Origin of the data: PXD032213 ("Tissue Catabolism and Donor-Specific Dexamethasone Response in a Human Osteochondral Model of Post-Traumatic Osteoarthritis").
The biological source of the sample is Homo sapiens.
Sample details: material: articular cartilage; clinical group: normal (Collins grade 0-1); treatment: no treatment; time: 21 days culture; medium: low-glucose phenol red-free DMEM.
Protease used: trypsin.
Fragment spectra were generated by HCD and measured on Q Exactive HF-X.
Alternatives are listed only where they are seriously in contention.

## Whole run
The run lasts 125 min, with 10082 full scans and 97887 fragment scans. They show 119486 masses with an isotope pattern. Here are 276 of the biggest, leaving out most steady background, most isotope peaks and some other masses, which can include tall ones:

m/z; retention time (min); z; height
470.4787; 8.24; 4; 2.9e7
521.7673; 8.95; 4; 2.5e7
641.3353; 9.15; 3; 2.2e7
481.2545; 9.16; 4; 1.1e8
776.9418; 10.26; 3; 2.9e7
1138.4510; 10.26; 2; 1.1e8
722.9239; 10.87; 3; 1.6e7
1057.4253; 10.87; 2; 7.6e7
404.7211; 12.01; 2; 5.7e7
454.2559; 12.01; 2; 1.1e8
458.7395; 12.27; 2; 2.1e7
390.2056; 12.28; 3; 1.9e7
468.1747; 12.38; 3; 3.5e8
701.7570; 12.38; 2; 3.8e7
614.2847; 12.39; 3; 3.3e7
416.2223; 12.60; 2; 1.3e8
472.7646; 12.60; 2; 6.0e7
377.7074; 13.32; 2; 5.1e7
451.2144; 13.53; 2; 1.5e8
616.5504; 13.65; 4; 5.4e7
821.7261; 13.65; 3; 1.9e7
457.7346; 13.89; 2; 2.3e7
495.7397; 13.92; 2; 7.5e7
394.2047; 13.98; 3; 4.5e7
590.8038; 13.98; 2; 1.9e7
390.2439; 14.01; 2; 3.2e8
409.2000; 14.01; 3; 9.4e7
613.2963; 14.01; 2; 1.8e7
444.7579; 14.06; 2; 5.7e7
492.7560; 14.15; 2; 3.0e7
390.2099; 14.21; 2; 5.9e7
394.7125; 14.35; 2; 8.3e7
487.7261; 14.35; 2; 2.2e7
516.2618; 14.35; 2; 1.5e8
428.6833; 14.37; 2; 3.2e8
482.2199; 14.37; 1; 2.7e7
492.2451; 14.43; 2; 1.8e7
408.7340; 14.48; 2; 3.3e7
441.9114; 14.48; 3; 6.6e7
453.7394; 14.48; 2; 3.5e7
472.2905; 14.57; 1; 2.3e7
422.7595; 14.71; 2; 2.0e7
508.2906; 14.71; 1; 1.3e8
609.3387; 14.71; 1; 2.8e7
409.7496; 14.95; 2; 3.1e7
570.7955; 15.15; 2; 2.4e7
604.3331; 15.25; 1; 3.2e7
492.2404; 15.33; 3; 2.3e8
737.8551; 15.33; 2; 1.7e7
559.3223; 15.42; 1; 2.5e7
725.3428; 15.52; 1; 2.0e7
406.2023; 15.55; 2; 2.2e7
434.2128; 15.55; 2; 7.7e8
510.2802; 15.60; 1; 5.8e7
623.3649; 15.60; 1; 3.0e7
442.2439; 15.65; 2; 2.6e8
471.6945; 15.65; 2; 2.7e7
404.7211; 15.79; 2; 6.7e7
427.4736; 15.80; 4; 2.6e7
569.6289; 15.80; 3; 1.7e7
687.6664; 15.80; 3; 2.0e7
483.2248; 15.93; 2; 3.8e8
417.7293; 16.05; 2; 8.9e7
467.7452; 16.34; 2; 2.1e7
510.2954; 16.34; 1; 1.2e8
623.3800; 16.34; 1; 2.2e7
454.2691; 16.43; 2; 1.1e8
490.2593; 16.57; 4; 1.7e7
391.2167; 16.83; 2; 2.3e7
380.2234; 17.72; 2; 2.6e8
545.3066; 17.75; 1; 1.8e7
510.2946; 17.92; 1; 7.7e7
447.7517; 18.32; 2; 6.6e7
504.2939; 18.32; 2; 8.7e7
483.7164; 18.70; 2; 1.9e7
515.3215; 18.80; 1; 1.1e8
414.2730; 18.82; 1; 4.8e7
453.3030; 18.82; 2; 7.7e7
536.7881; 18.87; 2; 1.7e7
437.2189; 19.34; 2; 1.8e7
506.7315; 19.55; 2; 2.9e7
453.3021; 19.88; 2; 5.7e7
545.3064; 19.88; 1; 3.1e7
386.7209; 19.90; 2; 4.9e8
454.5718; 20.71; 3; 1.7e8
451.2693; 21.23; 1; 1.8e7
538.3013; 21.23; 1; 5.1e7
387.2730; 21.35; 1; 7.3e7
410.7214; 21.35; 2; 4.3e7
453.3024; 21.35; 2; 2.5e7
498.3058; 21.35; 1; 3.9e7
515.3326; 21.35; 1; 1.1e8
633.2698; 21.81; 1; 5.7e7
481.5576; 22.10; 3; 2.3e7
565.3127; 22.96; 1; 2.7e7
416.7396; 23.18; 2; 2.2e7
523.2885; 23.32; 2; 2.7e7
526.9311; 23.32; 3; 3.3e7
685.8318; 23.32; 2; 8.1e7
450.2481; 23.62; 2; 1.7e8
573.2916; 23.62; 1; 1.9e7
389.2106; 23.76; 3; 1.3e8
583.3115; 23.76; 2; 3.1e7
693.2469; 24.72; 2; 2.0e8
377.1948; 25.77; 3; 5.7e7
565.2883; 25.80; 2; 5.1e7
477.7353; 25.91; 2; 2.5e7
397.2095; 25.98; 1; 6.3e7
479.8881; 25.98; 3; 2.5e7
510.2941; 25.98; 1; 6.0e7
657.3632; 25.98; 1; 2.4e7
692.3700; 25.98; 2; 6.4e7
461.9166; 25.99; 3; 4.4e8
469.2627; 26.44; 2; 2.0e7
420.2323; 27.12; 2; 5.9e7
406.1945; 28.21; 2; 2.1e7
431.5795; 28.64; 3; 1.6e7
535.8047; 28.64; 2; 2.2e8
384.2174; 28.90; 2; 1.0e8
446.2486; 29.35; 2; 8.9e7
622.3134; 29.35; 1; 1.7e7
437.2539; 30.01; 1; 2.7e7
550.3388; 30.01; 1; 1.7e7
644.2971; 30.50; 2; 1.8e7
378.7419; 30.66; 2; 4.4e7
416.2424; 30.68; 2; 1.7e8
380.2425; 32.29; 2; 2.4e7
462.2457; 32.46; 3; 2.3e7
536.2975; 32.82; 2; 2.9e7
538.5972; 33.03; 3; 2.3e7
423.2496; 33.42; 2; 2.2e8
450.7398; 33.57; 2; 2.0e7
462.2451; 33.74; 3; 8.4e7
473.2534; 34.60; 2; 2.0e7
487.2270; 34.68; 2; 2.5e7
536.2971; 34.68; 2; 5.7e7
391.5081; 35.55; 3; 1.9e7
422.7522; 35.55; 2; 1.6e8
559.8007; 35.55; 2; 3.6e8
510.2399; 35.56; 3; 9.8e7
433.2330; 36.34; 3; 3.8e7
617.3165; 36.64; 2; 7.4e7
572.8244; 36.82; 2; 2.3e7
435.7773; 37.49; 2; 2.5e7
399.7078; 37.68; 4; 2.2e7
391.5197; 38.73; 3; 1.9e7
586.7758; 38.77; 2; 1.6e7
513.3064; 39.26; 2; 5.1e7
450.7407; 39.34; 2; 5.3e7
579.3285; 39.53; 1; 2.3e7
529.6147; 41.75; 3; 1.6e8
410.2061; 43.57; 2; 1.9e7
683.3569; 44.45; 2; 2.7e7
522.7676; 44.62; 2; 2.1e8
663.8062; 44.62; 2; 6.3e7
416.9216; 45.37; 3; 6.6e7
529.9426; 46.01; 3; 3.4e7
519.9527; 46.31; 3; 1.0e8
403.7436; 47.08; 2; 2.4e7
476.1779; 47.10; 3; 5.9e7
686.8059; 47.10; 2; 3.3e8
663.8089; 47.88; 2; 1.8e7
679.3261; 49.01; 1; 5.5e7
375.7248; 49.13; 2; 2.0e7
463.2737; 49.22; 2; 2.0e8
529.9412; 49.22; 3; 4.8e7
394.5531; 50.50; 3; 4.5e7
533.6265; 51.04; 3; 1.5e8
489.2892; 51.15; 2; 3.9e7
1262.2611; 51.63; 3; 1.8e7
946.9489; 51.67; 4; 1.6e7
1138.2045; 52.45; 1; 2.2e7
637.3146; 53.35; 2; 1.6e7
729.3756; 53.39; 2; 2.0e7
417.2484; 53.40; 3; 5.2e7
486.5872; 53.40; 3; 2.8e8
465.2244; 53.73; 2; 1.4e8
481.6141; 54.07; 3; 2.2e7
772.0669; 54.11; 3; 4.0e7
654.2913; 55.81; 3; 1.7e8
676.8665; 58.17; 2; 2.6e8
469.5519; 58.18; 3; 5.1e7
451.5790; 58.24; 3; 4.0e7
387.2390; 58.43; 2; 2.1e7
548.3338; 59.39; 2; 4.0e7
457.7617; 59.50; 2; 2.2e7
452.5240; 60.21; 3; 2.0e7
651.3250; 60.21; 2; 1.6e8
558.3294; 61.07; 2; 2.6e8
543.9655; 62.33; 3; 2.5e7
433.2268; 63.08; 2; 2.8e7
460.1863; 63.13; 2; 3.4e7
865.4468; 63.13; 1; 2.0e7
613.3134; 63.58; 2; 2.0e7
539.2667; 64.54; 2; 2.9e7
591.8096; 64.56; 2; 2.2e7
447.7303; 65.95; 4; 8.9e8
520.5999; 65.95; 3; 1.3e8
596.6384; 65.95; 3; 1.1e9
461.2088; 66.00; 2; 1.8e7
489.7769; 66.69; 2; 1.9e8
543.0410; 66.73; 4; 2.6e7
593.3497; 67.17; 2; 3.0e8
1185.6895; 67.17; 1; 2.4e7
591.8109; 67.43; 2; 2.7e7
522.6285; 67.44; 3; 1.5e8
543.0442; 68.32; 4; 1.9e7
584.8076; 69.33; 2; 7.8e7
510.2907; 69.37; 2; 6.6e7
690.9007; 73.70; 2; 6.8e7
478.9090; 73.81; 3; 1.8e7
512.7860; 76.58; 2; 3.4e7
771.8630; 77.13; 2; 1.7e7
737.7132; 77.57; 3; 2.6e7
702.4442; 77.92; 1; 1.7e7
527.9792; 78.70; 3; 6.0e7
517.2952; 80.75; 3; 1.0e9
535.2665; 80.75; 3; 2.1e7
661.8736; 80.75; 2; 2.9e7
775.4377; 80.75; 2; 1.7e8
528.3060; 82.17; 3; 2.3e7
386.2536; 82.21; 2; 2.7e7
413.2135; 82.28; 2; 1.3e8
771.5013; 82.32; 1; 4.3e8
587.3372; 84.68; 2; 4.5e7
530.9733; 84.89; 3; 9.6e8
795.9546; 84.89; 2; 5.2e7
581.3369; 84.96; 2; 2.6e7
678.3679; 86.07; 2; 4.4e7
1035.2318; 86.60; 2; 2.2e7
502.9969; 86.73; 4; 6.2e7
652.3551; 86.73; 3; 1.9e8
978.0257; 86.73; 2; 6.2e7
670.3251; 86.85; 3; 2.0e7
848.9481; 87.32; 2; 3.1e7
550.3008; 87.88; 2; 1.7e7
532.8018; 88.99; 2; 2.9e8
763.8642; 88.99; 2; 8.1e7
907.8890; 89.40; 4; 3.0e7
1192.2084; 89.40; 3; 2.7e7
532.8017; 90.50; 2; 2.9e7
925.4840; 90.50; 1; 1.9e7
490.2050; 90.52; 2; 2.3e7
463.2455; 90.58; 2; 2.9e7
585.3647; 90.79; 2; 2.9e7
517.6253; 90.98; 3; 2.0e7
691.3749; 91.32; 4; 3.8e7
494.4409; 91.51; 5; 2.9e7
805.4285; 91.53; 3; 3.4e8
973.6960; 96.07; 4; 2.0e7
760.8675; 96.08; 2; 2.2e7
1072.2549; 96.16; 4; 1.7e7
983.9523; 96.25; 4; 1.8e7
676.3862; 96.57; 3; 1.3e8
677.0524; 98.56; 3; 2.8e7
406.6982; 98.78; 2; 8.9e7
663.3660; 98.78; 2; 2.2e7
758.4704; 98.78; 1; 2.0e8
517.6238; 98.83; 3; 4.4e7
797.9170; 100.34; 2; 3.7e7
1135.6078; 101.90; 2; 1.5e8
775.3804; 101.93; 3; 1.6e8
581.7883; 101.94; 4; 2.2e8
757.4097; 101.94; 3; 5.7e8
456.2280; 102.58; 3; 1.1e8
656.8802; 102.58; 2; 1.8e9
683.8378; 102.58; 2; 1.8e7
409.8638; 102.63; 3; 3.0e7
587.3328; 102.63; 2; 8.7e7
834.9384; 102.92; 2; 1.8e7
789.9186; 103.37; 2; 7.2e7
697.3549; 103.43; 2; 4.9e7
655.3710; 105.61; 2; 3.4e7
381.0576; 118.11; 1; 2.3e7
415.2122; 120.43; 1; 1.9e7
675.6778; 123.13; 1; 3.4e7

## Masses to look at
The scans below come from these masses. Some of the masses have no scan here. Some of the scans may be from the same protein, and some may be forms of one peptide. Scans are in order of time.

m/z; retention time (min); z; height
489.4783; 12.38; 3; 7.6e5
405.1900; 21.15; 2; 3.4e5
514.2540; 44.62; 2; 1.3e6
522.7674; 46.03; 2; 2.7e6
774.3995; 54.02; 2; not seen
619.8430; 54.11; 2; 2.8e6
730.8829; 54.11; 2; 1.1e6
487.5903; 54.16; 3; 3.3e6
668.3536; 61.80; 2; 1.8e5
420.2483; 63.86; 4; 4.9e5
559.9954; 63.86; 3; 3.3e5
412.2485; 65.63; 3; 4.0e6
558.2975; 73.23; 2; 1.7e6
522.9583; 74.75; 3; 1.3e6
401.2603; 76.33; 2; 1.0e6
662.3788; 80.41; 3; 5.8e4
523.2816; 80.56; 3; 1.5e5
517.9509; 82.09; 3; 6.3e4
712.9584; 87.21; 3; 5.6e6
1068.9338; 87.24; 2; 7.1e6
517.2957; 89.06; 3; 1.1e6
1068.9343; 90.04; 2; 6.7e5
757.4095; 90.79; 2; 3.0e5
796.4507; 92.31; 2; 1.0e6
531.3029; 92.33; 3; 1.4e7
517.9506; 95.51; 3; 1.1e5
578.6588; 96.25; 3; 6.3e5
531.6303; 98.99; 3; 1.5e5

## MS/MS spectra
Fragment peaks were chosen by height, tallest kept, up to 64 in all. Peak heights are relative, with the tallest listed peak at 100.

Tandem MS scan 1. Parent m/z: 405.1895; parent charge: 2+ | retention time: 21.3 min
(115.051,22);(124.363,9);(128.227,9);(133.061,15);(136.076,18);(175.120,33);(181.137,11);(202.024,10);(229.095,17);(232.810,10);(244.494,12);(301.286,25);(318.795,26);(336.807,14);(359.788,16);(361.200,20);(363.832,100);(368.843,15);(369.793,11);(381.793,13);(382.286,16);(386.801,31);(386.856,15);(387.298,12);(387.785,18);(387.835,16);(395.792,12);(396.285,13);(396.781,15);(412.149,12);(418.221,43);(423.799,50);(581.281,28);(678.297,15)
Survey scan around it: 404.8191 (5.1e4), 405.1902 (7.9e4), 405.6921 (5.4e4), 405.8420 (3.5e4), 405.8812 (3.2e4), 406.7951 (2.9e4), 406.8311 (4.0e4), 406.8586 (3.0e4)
Ions assigned:
175.120,y1 +R
361.200,y2 +W
418.221,y3 +G
581.281,y4 +Y
115.051,b2 +GG
229.095,b3 +N
678.297,y5-NH3
136.076,Imm-Y
Likeliest peptide: GGNYGWR (almost certain, 99%)
Source protein: HHIP-like protein 2 (HHIPL2, Q6UWX4) (or a close relative)

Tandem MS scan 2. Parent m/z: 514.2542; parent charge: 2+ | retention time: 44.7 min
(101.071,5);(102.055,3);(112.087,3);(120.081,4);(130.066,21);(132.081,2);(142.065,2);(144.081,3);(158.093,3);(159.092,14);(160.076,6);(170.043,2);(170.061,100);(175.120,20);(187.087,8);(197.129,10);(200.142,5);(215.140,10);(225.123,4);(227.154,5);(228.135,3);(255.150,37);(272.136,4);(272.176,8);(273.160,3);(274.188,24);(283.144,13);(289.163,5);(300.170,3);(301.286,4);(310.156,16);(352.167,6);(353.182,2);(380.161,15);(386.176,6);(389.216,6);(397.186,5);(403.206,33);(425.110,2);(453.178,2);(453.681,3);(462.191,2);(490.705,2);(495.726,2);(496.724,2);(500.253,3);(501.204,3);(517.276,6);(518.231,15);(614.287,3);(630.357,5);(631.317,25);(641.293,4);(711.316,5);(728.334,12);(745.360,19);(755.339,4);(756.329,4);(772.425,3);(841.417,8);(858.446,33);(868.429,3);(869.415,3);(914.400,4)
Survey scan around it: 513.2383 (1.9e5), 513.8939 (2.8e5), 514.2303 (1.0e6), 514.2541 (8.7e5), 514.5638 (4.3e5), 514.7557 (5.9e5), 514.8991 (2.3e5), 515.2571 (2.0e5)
Ions assigned: no assignments
Likeliest peptide: no peptide assigned

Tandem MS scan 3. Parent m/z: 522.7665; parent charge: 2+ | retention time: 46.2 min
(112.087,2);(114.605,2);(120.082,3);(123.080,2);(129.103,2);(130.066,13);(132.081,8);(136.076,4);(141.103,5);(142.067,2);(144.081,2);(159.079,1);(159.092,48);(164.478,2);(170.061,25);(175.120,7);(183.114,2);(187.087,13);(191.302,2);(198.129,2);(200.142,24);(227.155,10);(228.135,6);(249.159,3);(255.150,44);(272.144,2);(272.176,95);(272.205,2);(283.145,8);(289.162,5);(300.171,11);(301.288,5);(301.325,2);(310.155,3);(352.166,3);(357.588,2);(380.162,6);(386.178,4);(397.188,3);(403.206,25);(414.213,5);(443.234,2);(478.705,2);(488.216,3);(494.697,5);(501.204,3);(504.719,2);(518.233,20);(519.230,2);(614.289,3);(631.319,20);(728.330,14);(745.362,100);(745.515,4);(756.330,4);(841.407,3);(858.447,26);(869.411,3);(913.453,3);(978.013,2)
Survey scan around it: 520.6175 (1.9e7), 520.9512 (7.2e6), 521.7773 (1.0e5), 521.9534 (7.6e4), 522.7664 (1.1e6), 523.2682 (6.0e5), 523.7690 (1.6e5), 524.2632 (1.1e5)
Ions assigned:
175.120,y1 +R
289.162,y2 +N
403.206,y3 +N
518.233,y4 +D
631.319,y5 +L
745.362,y6 +N
858.447,y7 +I
300.171,b2 +WI
414.213,b3 +N
386.178,y3-NH3
501.204,y4-NH3
614.289,y5-NH3
728.330,y6-NH3
397.188,b3-NH3
272.176,a2
228.135,int IN
112.087,Imm-R-NH3
159.092,Imm-W
Likeliest peptide: WINLDNNR (almost certain, 99%)
Source protein: Prolargin (PRELP, P51888)

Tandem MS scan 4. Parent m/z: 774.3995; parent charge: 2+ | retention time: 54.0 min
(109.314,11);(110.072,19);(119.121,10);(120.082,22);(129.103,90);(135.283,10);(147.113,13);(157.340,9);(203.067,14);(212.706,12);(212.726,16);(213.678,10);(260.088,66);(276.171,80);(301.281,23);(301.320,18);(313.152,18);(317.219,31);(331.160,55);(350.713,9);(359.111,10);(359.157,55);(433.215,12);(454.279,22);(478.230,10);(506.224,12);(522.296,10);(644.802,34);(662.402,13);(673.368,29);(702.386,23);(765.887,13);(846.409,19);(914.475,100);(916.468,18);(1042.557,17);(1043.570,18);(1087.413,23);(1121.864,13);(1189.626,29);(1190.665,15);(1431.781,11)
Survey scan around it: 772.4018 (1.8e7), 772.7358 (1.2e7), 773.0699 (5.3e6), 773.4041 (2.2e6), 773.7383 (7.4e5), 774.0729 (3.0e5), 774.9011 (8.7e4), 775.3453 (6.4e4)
Ions assigned:
147.113,y1 +K
317.219,y3 +GL
454.279,y4 +H
914.475,y8
673.368,y12++
203.067,b2 +SD
260.088,b3 +G
359.157,b4 +V
506.224,b5 +F
846.409,b8 +KPD
644.802,b12++
129.103,y1-H2O
331.160,a4
478.230,a5
765.887,parent-NH3++
276.171,int FK
110.072,Imm-H
120.082,Imm-F
Likeliest peptide: SDGVFKPDTFHGLK (almost certain, 99%)
Source protein: Prolargin (PRELP, P51888)

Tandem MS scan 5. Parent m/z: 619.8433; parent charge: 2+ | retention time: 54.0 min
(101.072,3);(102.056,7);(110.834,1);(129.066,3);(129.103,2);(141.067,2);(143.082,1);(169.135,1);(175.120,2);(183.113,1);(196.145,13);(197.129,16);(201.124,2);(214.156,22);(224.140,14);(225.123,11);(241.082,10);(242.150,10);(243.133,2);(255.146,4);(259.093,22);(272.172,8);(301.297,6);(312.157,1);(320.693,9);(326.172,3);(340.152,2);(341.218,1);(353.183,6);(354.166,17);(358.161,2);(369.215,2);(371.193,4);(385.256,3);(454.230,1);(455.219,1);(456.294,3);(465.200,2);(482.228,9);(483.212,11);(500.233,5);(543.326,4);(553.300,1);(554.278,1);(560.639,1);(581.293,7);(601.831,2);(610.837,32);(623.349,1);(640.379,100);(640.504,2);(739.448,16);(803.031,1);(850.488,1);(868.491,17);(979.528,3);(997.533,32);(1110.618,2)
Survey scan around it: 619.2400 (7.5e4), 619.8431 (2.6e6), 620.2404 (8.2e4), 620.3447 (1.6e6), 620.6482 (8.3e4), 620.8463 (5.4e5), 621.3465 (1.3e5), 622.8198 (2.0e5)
Ions assigned:
175.120,y1 +R
272.172,y2 +P
385.256,y3 +L
456.294,y4 +A
543.326,y5 +S
640.379,y6 +P
320.693,y6++
739.448,y7 +V
868.491,y8 +E
997.533,y9 +E
1110.618,y10 +L
242.150,b2 +QL
371.193,b3 +E
500.233,b4 +E
255.146,y2-NH3
623.349,y6-NH3
850.488,y8-H2O
979.528,y9-H2O
224.140,b2-H2O
225.123,b2-NH3
353.183,b3-H2O
354.166,b3-NH3
482.228,b4-H2O
483.212,b4-NH3
581.293,b5-H2O
101.072,a1
214.156,a2
610.837,parent-H2O++
169.135,int VP-CO
197.129,int VP
241.082,int EE-H2O
243.133,int LE
259.093,int EE
326.172,int EVP
340.152,int EEV-H2O
358.161,int EEV
369.215,int PSAL
102.056,Imm-E
Likeliest peptide: QLEEVPSALPR (almost certain, 99%)
Source protein: Prolargin (PRELP, P51888)

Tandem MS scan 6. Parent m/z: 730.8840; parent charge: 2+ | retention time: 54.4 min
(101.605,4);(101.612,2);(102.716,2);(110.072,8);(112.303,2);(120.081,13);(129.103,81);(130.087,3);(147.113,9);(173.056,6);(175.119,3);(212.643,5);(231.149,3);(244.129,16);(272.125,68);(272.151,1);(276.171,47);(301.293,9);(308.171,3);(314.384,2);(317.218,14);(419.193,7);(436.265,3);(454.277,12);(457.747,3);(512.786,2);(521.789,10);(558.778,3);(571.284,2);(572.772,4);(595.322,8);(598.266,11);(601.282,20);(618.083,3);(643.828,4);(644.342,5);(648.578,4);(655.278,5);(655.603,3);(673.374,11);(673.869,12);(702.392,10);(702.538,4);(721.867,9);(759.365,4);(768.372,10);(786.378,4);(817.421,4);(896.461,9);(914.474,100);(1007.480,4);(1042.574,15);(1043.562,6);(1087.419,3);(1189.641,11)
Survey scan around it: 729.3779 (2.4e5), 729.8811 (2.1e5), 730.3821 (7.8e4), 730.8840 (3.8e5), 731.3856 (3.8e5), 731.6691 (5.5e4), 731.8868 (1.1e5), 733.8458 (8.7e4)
Relative to scan 4, the neutral mass is about 87.03 Da lighter. The peaks in common include that scan's y1, y3, y4, y8 and y12++. Shifted by that mass, divided by the ion's charge: scan 4's b3 to 173.056 (b2 here), b4 to 272.125 (b3 here), b5 to 419.193 (b4 here), b8 to 759.365 (b7 here), b12++ to 601.282 (b11++ here).
Ions assigned:
147.113,y1 +K
317.218,y3 +GL
454.277,y4 +H
702.392,y6 +TF
817.421,y7 +D
914.474,y8 +P
457.747,y8++
1042.574,y9 +K
521.789,y9++
1189.641,y10 +F
595.322,y10++
673.374,y12++ +GV
173.056,b2 +DG
272.125,b3 +V
419.193,b4 +F
644.342,b6 +KP
759.365,b7 +D
1007.480,b9 +TF
572.772,b10++ +H
601.282,b11++ +G
129.103,y1-H2O
130.087,y1-NH3
436.265,y4-H2O
896.461,y8-H2O
512.786,y9-H2O++
244.129,a3
721.867,parent-H2O++
276.171,int FK
308.171,int HGL
598.266,int PDTFH
110.072,Imm-H
120.081,Imm-F
Likeliest peptide: DGVFKPDTFHGLK (almost certain, 99%)
Source protein: Prolargin (PRELP, P51888)

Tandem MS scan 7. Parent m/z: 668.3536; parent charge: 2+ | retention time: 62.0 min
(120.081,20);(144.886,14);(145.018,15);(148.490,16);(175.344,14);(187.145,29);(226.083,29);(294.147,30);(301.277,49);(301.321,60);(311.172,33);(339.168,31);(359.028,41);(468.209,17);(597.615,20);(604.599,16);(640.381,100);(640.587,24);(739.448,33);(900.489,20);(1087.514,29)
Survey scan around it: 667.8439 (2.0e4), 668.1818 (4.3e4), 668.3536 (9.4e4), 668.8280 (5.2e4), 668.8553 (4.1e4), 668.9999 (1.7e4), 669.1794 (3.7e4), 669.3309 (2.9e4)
Ions assigned:
640.381,y6
739.448,y7 +V
226.083,b2 +N[-17.0265]Q
339.168,b3 +L
468.209,b4 +E
311.172,a3
Likeliest peptide: N[-17.0265]QLEEVPSALPR (less likely, 25%); else NQ[-17.0265]LEEVPSALPR (less likely, 15%)
Source protein: Prolargin (PRELP, P51888), if the peptide is right

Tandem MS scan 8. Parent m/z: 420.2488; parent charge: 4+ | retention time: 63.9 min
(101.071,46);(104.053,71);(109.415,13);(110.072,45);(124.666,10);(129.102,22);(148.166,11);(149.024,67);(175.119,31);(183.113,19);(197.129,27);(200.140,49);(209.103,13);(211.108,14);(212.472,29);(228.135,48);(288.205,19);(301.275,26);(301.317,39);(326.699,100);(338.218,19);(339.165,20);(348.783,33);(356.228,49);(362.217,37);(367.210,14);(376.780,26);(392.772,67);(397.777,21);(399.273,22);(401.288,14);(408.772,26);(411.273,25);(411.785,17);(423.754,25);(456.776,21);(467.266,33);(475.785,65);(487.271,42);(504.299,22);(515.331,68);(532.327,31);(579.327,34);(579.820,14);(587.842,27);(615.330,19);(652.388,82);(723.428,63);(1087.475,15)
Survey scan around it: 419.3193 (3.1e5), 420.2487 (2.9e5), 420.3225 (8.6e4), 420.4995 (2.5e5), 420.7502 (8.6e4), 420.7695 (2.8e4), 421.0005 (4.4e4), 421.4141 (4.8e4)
Ions assigned:
175.119,y1 +R
288.205,y2 +L
401.288,y3 +I
515.331,y4 +N
652.388,y5 +H
326.699,y5++
723.428,y6 +A
362.217,y6++
475.785,y8++ +NL
532.327,y9++ +L
356.228,b3 +KNL
487.271,b4 +M
615.330,b5 +Q
467.266,y8-NH3++
587.842,y10-NH3++
338.218,b3-H2O
200.140,int NL-CO
209.103,int AH
228.135,int NL
101.071,Imm-Q
104.053,Imm-M
110.072,Imm-H
Likeliest peptide: KNLMQLNLAHNILR (almost certain, 99%)
Source protein: Prolargin (PRELP, P51888)

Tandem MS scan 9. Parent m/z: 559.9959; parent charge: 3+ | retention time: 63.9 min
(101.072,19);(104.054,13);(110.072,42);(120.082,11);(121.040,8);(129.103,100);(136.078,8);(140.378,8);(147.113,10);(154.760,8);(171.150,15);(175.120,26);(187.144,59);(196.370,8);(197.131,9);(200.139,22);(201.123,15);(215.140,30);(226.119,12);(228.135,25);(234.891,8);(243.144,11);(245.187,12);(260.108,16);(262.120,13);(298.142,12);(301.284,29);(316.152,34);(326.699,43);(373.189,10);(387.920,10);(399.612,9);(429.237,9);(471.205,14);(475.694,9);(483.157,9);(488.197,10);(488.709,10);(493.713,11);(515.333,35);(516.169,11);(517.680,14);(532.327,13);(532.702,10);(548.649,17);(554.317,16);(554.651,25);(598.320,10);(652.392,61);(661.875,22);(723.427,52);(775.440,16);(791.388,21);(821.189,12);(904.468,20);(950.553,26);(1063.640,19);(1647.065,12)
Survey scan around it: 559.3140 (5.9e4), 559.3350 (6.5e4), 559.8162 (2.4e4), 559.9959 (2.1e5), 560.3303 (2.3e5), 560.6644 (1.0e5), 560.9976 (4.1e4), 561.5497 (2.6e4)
Same neutral mass as scan 8, in a different charge state and at about the same time. Shared peaks include that scan's y1, y4, y5, y5++, y6 and y9++.
Ions assigned:
175.120,y1 +R
515.333,y4 +NIL
652.392,y5 +H
326.699,y5++
723.427,y6 +A
950.553,y8 +NL
1063.640,y9 +L
532.327,y9++
661.875,y11++ +MQ
775.440,y13++ +NL
243.144,b2 +KN
226.119,b2-NH3
554.317,parent-NH3+++
373.189,int LMQ
101.072,Imm-Q
104.054,Imm-M
110.072,Imm-H
554.651,parent-NH3+++ iso1
Likeliest peptide: KNLMQLNLAHNILR (almost certain, 99%)
Source protein: Prolargin (PRELP, P51888)

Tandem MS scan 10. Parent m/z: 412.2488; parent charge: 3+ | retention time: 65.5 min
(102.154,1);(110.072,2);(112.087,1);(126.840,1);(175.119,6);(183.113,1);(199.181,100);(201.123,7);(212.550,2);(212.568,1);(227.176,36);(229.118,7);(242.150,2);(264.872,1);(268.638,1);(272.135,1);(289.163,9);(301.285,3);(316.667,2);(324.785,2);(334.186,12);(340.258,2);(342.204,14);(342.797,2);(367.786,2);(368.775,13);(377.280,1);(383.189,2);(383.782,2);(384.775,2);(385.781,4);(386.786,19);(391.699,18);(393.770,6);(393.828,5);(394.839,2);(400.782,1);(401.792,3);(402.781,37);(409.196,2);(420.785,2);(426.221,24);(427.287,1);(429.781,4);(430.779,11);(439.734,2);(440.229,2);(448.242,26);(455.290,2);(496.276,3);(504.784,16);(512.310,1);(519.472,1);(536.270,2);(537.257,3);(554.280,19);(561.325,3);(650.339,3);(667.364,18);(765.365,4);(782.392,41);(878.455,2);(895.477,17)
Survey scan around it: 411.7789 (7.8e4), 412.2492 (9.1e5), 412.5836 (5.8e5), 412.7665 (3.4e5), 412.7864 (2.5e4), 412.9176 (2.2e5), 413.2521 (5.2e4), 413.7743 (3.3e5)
Ions assigned:
175.119,y1 +R
289.163,y2 +N
426.221,y3 +H
554.280,y4 +Q
667.364,y5 +L
334.186,y5++
782.392,y6 +D
391.699,y6++
895.477,y7 +L
448.242,y7++
504.784,y8++ +L
561.325,y9++ +L
227.176,b2 +LL
340.258,b3 +L
272.135,y2-NH3
409.196,y3-NH3
536.270,y4-H2O
537.257,y4-NH3
650.339,y5-NH3
765.365,y6-NH3
383.189,y6-NH3++
878.455,y7-NH3
496.276,y8-NH3++
199.181,a2
201.123,int LD-CO
229.118,int LD
242.150,int LQ
342.204,int LLD
455.290,int LLLD
110.072,Imm-H
112.087,Imm-R-NH3
Likeliest peptide: LLLLDLQHNR (almost certain, 99%)
Source protein: Prolargin (PRELP, P51888)

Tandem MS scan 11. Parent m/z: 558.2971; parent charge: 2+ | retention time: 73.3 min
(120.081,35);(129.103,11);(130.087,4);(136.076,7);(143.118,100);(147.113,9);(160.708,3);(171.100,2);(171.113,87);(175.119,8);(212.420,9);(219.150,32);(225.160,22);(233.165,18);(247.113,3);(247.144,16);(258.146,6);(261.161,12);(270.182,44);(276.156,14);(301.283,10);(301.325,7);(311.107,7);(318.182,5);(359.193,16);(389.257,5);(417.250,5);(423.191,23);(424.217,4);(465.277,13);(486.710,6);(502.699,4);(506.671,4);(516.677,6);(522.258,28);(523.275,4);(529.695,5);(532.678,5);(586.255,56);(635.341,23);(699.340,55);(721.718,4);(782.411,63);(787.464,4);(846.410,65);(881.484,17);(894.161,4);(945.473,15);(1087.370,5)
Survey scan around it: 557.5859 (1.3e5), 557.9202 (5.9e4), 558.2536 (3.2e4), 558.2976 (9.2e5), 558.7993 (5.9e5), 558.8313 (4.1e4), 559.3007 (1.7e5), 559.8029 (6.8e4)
Ions assigned:
147.113,y1 +K
276.156,y2 +E
423.191,y3 +M[+15.9949]
586.255,y4 +Y
699.340,y5 +L
846.410,y6 +F
945.473,y7 +V
171.113,b2 +GL
270.182,b3 +V
417.250,b4 +F
129.103,y1-H2O
130.087,y1-NH3
258.146,y2-H2O
359.193,y3-CH4SO
522.258,y4-CH4SO
635.341,y5-CH4SO
782.411,y6-CH4SO
881.484,y7-CH4SO
143.118,a2
389.257,a4
219.150,int VF-CO
233.165,int FL-CO
247.144,int VF
261.161,int FL
311.107,int YM[+15.9949]
120.081,Imm-F
136.076,Imm-Y
Likeliest peptide: GLVFLYM[+15.9949]EK (almost certain, 99%)
Source protein: Prolargin (PRELP, P51888)

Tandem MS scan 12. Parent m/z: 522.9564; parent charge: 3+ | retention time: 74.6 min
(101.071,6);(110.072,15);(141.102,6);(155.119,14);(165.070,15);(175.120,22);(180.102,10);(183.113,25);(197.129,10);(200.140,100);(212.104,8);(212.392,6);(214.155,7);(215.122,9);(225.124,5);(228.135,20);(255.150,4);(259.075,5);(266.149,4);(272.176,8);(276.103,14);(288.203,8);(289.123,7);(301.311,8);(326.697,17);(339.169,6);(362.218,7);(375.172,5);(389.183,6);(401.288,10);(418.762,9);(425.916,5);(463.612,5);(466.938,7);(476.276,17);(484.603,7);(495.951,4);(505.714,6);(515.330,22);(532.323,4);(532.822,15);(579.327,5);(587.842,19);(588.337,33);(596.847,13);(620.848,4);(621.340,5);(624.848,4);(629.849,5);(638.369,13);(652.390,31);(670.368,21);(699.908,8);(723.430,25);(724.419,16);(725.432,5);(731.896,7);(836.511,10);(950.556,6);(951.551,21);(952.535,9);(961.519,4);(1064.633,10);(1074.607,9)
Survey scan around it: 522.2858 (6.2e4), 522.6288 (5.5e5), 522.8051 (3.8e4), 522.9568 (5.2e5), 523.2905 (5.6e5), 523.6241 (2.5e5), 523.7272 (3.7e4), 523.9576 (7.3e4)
Relative to scan 9, the neutral mass is about 111.12 Da lighter. The peaks in common include that scan's y1, y4, y5, y5++ and y6.
Ions assigned:
175.120,y1 +R
288.203,y2 +L
401.288,y3 +I
515.330,y4 +N
652.390,y5 +H
326.697,y5++
723.430,y6 +A
362.218,y6++
836.511,y7 +L
418.762,y7++
951.551,y8 +N[+0.9840]
476.276,y8++
1064.633,y9 +L
532.822,y9++
596.847,y10++ +Q
670.368,y11++ +M[+15.9949]
228.135,b2 +NL
375.172,b3 +M[+15.9949]
588.337,y10-NH3++
638.369,y11-CH4SO++
200.140,a2
276.103,int M[+15.9949]Q
101.071,Imm-Q
110.072,Imm-H
Likeliest peptide: NLM[+15.9949]QLN[+0.9840]LAHNILR (highly likely, 90%); else NLM[+15.9949]Q[+0.9840]LNLAHNILR (less likely, 10%)
Source protein: Prolargin (PRELP, P51888)

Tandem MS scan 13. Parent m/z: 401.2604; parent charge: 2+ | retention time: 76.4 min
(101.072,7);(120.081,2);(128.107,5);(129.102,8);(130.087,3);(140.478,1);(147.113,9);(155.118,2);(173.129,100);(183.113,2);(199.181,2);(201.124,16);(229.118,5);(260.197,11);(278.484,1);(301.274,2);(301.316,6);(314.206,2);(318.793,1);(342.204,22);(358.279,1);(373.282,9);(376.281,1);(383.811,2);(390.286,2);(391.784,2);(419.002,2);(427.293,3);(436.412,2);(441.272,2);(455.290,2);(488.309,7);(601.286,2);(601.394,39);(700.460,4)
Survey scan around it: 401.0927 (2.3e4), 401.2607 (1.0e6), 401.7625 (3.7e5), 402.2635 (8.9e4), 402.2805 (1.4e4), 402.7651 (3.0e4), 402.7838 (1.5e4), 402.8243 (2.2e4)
Ions assigned:
147.113,y1 +K
260.197,y2 +L
373.282,y3 +L
488.309,y4 +D
601.394,y5 +L
700.460,y6 +V
201.124,b2 +TV
314.206,b3 +L
129.102,y1-H2O
130.087,y1-NH3
183.113,b2-H2O
173.129,a2
229.118,int LD
342.204,int LDL
441.272,int VLDL
455.290,int LDLL
Likeliest peptide: TVLDLLK (highly likely, 95%)
Source protein: HHIP-like protein 2 (HHIPL2, Q6UWX4) (or a close relative)

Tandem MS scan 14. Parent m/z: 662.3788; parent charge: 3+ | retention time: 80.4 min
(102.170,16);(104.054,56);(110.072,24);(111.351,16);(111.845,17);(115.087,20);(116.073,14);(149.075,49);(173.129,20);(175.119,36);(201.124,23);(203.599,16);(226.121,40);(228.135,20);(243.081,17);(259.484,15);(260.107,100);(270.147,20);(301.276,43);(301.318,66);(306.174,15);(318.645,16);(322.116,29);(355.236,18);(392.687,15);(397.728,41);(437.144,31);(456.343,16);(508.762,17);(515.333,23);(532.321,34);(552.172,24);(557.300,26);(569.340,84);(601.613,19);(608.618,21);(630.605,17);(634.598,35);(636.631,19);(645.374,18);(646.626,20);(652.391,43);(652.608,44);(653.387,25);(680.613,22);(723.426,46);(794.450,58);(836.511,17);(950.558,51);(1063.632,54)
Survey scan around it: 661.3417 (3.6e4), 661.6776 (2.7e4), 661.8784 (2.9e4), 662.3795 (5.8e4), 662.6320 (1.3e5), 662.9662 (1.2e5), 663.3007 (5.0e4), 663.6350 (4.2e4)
Against scan 8, the neutral mass is about 307.15 Da heavier. Shared peaks include that scan's y1, y4, y5, y6 and y9++.
Ions assigned:
175.119,y1 +R
515.333,y4 +NIL
652.391,y5 +H
723.426,y6 +A
836.511,y7 +L
950.558,y8 +N
1063.632,y9 +L
532.321,y9++
794.450,b7
397.728,b7++
645.374,b6-H2O
104.054,Imm-M
110.072,Imm-H
Likeliest peptide: HGLKNLMQLNLAHNILR (highly likely, 90%)
Source protein: Prolargin (PRELP, P51888)

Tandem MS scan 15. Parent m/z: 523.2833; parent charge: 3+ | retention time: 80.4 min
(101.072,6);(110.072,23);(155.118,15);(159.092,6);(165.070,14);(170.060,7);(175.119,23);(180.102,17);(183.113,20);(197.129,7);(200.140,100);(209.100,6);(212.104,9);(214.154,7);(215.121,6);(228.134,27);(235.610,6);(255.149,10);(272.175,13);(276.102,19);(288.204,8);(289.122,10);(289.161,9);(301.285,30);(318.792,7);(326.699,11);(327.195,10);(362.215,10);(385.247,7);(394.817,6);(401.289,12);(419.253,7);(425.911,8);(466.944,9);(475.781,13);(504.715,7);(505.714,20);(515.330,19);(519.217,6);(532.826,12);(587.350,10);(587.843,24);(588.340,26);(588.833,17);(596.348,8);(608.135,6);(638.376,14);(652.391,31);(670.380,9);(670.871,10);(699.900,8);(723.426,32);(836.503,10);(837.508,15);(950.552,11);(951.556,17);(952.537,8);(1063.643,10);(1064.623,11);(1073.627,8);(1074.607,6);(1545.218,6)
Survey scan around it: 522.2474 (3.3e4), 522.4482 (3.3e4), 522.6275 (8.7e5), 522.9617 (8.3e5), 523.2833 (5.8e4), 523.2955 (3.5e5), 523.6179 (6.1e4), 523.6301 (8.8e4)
Against scan 12, this peptide measures about 0.98 Da heavier. Recurring here: that scan's y3, y4, y5, y5++, y6, y6++, y7 and y9.
Ions assigned:
175.119,y1 +R
288.204,y2 +L
401.289,y3 +I
515.330,y4 +N
652.391,y5 +H
326.699,y5++
723.426,y6 +A
362.215,y6++
836.503,y7 +L
1064.623,y9 +LN[+0.9840]
228.134,b2 +NL
200.140,a2
110.072,Imm-H
Likeliest peptide: NLM[+15.9949]Q[+0.9840]LN[+0.9840]LAHNILR (about even, 60%); else N[+0.9840]LM[+15.9949]Q[+0.9840]LNLAHNILR (less likely, 25%); else NLM[+15.9949]Q[+0.9840]LNLAHNILR isolated at M+1 (less likely, 5%); else N[+0.9840]LM[+15.9949]QLN[+0.9840]LAHNILR (less likely, 5%)
Source protein: Prolargin (PRELP, P51888)

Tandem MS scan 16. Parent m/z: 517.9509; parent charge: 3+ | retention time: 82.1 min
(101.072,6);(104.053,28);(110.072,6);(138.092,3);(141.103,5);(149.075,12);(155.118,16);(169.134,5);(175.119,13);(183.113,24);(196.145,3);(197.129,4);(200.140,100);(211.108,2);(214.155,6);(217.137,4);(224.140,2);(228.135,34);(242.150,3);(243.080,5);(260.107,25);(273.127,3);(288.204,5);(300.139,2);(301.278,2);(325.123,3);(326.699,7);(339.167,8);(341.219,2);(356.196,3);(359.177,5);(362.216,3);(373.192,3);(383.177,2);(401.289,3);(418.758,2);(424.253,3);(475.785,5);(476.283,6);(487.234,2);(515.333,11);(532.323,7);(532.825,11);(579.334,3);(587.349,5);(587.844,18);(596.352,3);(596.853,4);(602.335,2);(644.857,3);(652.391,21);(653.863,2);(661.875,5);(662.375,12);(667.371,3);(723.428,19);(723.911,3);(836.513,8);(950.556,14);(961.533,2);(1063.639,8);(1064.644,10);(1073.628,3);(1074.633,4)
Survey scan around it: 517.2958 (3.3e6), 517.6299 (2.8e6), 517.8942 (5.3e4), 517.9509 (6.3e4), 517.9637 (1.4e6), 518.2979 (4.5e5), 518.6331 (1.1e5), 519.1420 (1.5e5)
Ions assigned:
175.119,y1 +R
288.204,y2 +L
401.289,y3 +I
515.333,y4 +N
652.391,y5 +H
326.699,y5++
723.428,y6 +A
362.216,y6++
836.513,y7 +L
418.758,y7++
950.556,y8 +N
475.785,y8++
1063.639,y9 +L
532.323,y9++
228.135,b2 +NL
359.177,b3 +M
211.108,b2-NH3
200.140,a2
341.219,int LNL
104.053,Imm-M
110.072,Imm-H
476.283,y8++ iso1
532.825,y9++ iso1
1064.644,y9 iso1
Likeliest peptide: NLMQ[+0.9840]LNLAHNILR isolated at M+1 (highly likely, 85%)
Source protein: Prolargin (PRELP, P51888)

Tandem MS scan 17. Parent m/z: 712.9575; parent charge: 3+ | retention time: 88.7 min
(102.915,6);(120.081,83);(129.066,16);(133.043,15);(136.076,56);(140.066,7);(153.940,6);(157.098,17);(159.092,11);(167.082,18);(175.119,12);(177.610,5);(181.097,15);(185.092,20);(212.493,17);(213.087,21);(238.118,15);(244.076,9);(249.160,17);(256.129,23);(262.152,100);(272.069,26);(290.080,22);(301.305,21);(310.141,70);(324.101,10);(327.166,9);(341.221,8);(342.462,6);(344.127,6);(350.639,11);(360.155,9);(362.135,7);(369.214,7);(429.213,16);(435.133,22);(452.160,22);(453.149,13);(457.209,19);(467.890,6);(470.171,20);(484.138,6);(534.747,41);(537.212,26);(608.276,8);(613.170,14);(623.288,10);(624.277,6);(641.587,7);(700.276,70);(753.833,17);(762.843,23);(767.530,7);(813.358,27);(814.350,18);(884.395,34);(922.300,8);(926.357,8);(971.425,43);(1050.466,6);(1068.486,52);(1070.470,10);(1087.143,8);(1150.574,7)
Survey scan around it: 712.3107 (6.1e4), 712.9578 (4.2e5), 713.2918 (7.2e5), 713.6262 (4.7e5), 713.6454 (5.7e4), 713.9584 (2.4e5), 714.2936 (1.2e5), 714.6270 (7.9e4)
Ions assigned:
175.119,y1 +R
262.152,y2 +S
537.212,y4 +C[+57.0215]D
700.276,y5 +Y
350.639,y5++
813.358,y6 +L
884.395,y7 +A
971.425,y8 +S
1068.486,y9 +P
534.747,y9++
608.276,y10++ +F
762.843,y13++ +PPD
290.080,b2 +EC[+57.0215]
453.149,b3 +Y
613.170,b4 +C[+57.0215]
922.300,b7 +PPD
360.155,y3-NH3
1050.466,y9-H2O
753.833,y13-H2O++
272.069,b2-H2O
435.133,b3-H2O
157.098,int PS-CO
167.082,int PS-H2O
185.092,int PS
213.087,int PD
238.118,int PSA-H2O
256.129,int PSA
310.141,int PPD
324.101,int C[+57.0215]Y
369.214,int PSAL
457.209,int PPDF
470.171,int C[+57.0215]PPD
120.081,Imm-F
133.043,Imm-C(cam)
136.076,Imm-Y
Likeliest peptide: EC[+57.0215]YC[+57.0215]PPDFPSALYC[+57.0215]DSR (almost certain, 99%)
Source protein: Prolargin (PRELP, P51888)

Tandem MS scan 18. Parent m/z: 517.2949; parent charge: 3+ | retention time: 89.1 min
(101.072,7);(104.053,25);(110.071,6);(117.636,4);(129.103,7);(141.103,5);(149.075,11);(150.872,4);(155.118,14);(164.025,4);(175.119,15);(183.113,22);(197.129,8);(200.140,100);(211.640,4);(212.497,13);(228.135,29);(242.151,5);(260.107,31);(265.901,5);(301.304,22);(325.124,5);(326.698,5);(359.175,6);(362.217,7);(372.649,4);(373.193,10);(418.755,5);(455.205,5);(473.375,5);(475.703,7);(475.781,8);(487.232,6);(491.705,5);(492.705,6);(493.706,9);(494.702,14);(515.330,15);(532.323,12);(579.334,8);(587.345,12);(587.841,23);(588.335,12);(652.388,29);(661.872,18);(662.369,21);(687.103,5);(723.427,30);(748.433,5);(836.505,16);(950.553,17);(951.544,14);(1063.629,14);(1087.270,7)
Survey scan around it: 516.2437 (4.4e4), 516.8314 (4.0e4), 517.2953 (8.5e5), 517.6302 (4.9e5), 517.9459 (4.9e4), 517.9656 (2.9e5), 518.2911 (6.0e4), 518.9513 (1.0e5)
Compared with scan 9, this peptide measures about 128.10 Da lighter. The peaks in common include scan 9's y4, y5, y5++, y6, y8, y9, y9++ and y11++.
Ions assigned:
175.119,y1 +R
515.330,y4 +NIL
652.388,y5 +H
326.698,y5++
723.427,y6 +A
362.217,y6++
836.505,y7 +L
418.755,y7++
950.553,y8 +N
475.781,y8++
1063.629,y9 +L
532.323,y9++
661.872,y11++ +MQ
228.135,b2 +NL
359.175,b3 +M
487.232,b4 +Q
587.841,y10-NH3++
200.140,a2
242.151,int QL
260.107,int MQ
373.193,int LMQ
101.072,Imm-Q
104.053,Imm-M
110.071,Imm-H
662.369,y11++ iso1
Likeliest peptide: NLMQLNLAHNILR (almost certain, 99%)
Source protein: Prolargin (PRELP, P51888)

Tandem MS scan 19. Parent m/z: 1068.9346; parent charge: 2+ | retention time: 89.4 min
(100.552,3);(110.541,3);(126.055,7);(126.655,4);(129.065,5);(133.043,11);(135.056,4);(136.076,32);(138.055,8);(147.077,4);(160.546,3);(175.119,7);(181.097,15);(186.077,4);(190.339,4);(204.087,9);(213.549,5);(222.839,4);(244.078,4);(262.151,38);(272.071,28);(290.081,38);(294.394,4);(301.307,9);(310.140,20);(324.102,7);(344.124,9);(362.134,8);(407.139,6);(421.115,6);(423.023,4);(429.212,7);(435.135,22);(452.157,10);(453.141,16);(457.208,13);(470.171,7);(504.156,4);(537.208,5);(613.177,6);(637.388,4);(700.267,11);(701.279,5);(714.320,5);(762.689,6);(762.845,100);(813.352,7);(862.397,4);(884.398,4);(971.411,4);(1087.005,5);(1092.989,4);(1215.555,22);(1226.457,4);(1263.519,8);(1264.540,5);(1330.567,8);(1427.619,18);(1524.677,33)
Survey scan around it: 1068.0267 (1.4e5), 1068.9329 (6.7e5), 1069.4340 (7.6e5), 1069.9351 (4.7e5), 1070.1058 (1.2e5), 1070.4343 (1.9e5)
The same neutral mass as scan 17, in a different charge state. Recurring here: scan 17's y1, y2, y4, y5, y6, y7, y8 and y13++.
Ions assigned:
175.119,y1 +R
262.151,y2 +S
537.208,y4 +C[+57.0215]D
700.267,y5 +Y
813.352,y6 +L
884.398,y7 +A
971.411,y8 +S
1215.555,y10 +FP
1330.567,y11 +D
1427.619,y12 +P
714.320,y12++
1524.677,y13 +P
762.845,y13++
290.081,b2 +EC[+57.0215]
453.141,b3 +Y
613.177,b4 +C[+57.0215]
272.071,b2-H2O
435.135,b3-H2O
310.140,int PPD
324.102,int C[+57.0215]Y
457.208,int PPDF
470.171,int C[+57.0215]PPD
133.043,Imm-C(cam)
136.076,Imm-Y
Likeliest peptide: EC[+57.0215]YC[+57.0215]PPDFPSALYC[+57.0215]DSR (almost certain, 99%)
Source protein: Prolargin (PRELP, P51888)

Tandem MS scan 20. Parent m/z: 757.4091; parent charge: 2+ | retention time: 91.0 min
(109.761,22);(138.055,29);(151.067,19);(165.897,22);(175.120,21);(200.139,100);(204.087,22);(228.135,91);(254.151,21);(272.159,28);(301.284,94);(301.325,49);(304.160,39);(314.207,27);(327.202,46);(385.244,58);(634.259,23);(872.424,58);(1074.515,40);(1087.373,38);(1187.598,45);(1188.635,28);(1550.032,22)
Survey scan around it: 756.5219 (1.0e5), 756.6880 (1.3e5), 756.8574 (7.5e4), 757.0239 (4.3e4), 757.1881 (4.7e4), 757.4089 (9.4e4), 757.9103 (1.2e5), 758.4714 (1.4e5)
Ions assigned:
175.120,y1 +R
304.160,y2 +E
872.424,y7
1074.515,y9 +TT
1187.598,y10 +L
228.135,b2 +NI
327.202,b3 +V
200.139,a2
314.207,int VLT
Likeliest peptide: NIVLTTPWIGDER (almost certain, 99%)
Source protein: HHIP-like protein 2 (HHIPL2, Q6UWX4)

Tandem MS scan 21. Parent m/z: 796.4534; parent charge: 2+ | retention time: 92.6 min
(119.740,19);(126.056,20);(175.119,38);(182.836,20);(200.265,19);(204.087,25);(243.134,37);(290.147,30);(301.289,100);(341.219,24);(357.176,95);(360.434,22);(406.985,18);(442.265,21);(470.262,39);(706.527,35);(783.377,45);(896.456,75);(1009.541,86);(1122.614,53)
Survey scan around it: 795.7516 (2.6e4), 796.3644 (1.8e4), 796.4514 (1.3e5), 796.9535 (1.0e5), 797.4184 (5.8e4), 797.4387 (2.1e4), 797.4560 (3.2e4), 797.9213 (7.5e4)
Ions assigned:
175.119,y1 +R
290.147,y2 +N[+0.9840]
783.377,y6
896.456,y7 +L
1009.541,y8 +L
1122.614,y9 +L
243.134,b2 +LE
357.176,b3 +N
470.262,b4 +L
442.265,a4
341.219,int NLL
Likeliest peptide: LENLLLLDLQHN[+0.9840]R (almost certain, 98%)
Source protein: Prolargin (PRELP, P51888)

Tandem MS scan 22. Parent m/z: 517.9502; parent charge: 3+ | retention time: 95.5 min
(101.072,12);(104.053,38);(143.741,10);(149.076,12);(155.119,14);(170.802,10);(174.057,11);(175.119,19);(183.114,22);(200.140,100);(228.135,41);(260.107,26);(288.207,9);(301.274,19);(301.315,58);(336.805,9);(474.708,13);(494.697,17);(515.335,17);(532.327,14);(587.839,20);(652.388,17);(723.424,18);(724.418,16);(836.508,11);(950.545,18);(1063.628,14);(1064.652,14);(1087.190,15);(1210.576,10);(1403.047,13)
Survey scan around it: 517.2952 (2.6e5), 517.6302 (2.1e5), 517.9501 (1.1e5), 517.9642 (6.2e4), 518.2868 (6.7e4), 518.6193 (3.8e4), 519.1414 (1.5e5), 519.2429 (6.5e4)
Ions assigned:
175.119,y1 +R
288.207,y2 +L
515.335,y4 +NI
652.388,y5 +H
723.424,y6 +A
836.508,y7 +L
950.545,y8 +N
1063.628,y9 +L
532.327,y9++
228.135,b2 +NL
200.140,a2
104.053,Imm-M
Likeliest peptide: NLMQ[+0.9840]LNLAHNILR isolated at M+1 (about even, 40%); else N[+0.9840]LMQ[+0.9840]LNLAHNILR (less likely, 15%); else NLMQ[+0.9840]LN[+0.9840]LAHNILR (less likely, 5%)
Source protein: Prolargin (PRELP, P51888), if the peptide is right

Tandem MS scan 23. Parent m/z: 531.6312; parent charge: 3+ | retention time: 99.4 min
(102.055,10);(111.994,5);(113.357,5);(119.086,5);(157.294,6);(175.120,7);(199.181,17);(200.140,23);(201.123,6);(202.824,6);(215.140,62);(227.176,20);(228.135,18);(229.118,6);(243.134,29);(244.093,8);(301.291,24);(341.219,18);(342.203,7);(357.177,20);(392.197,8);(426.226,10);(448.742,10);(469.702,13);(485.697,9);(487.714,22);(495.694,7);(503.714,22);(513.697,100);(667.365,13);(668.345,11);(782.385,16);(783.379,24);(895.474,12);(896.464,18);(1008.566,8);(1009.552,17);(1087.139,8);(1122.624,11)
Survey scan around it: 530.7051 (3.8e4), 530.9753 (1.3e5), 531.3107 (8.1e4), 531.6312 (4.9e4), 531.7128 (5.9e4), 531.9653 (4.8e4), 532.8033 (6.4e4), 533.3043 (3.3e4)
Ions assigned:
175.120,y1 +R
426.226,y3 +HN
668.345,y5 +LQ[+0.9840]
783.379,y6 +D
392.197,y6++
896.464,y7 +L
448.742,y7++
1009.552,y8 +L
1122.624,y9 +L
243.134,b2 +LE
357.177,b3 +N
215.140,a2
341.219,int NLL
342.203,int LLD
102.055,Imm-E
Likeliest peptide: LENLLLLDLQ[+0.9840]HNR isolated at M+1 (about even, 45%); else LEN[+0.9840]LLLLDLQ[+0.9840]HNR (less likely, 30%)
Source protein: Prolargin (PRELP, P51888), if the peptide is right

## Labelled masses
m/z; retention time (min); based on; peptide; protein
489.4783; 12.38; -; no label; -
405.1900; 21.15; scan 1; GGNYGWR; HHIPL2 (or a close relative)
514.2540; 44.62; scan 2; no label; -
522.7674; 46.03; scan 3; WINLDNNR; PRELP
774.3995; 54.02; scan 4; SDGVFKPDTFHGLK; PRELP
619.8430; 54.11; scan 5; QLEEVPSALPR; PRELP
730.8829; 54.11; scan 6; DGVFKPDTFHGLK; PRELP
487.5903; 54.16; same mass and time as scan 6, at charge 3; DGVFKPDTFHGLK; PRELP
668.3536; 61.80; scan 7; N[-17.0265]QLEEVPSALPR (only a guess); PRELP, if the peptide is right
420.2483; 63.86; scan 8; KNLMQLNLAHNILR; PRELP
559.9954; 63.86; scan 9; KNLMQLNLAHNILR; PRELP
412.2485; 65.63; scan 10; LLLLDLQHNR; PRELP
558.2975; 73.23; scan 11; GLVFLYM[+15.9949]EK; PRELP
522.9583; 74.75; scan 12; NLM[+15.9949]QLN[+0.9840]LAHNILR (site uncertain); PRELP
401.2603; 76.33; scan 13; TVLDLLK; HHIPL2 (or a close relative)
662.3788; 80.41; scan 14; HGLKNLMQLNLAHNILR; PRELP
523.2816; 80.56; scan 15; NLM[+15.9949]Q[+0.9840]LN[+0.9840]LAHNILR (modification uncertain); PRELP
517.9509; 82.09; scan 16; NLMQ[+0.9840]LNLAHNILR isolated at M+1; PRELP
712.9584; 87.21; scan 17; EC[+57.0215]YC[+57.0215]PPDFPSALYC[+57.0215]DSR; PRELP
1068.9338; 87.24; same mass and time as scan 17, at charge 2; EC[+57.0215]YC[+57.0215]PPDFPSALYC[+57.0215]DSR; PRELP
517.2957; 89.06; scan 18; NLMQLNLAHNILR; PRELP
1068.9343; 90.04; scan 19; EC[+57.0215]YC[+57.0215]PPDFPSALYC[+57.0215]DSR; PRELP
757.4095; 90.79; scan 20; NIVLTTPWIGDER; HHIPL2
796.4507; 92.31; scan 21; LENLLLLDLQHN[+0.9840]R; PRELP
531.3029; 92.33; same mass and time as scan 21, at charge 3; LENLLLLDLQHN[+0.9840]R; PRELP
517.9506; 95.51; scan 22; NLMQ[+0.9840]LNLAHNILR isolated at M+1 (only a guess); PRELP, if the peptide is right
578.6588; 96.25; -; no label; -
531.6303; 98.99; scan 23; LENLLLLDLQ[+0.9840]HNR isolated at M+1 (only a guess); PRELP, if the peptide is right

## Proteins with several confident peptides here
- Scans 1, 13 and 20: 3 peptides of HHIP-like protein 2 (HHIPL2, Q6UWX4). These scans cover residues 260-272, 459-465 and 631-637 of its 724 residues. 2 of the peptides could also come from a close relative.
- Scans 3, 4, 5, 6, 8, 9, 10, 11, 12, 14, 15, 16, 17, 18, 19 and 21: 11 peptides of Prolargin (PRELP, P51888). These scans cover residues 76-92, 130-137, 151-159, 161-171, 194-206 and 208-234 of its 382 residues. Scans 7, 22 and 23 may belong here too.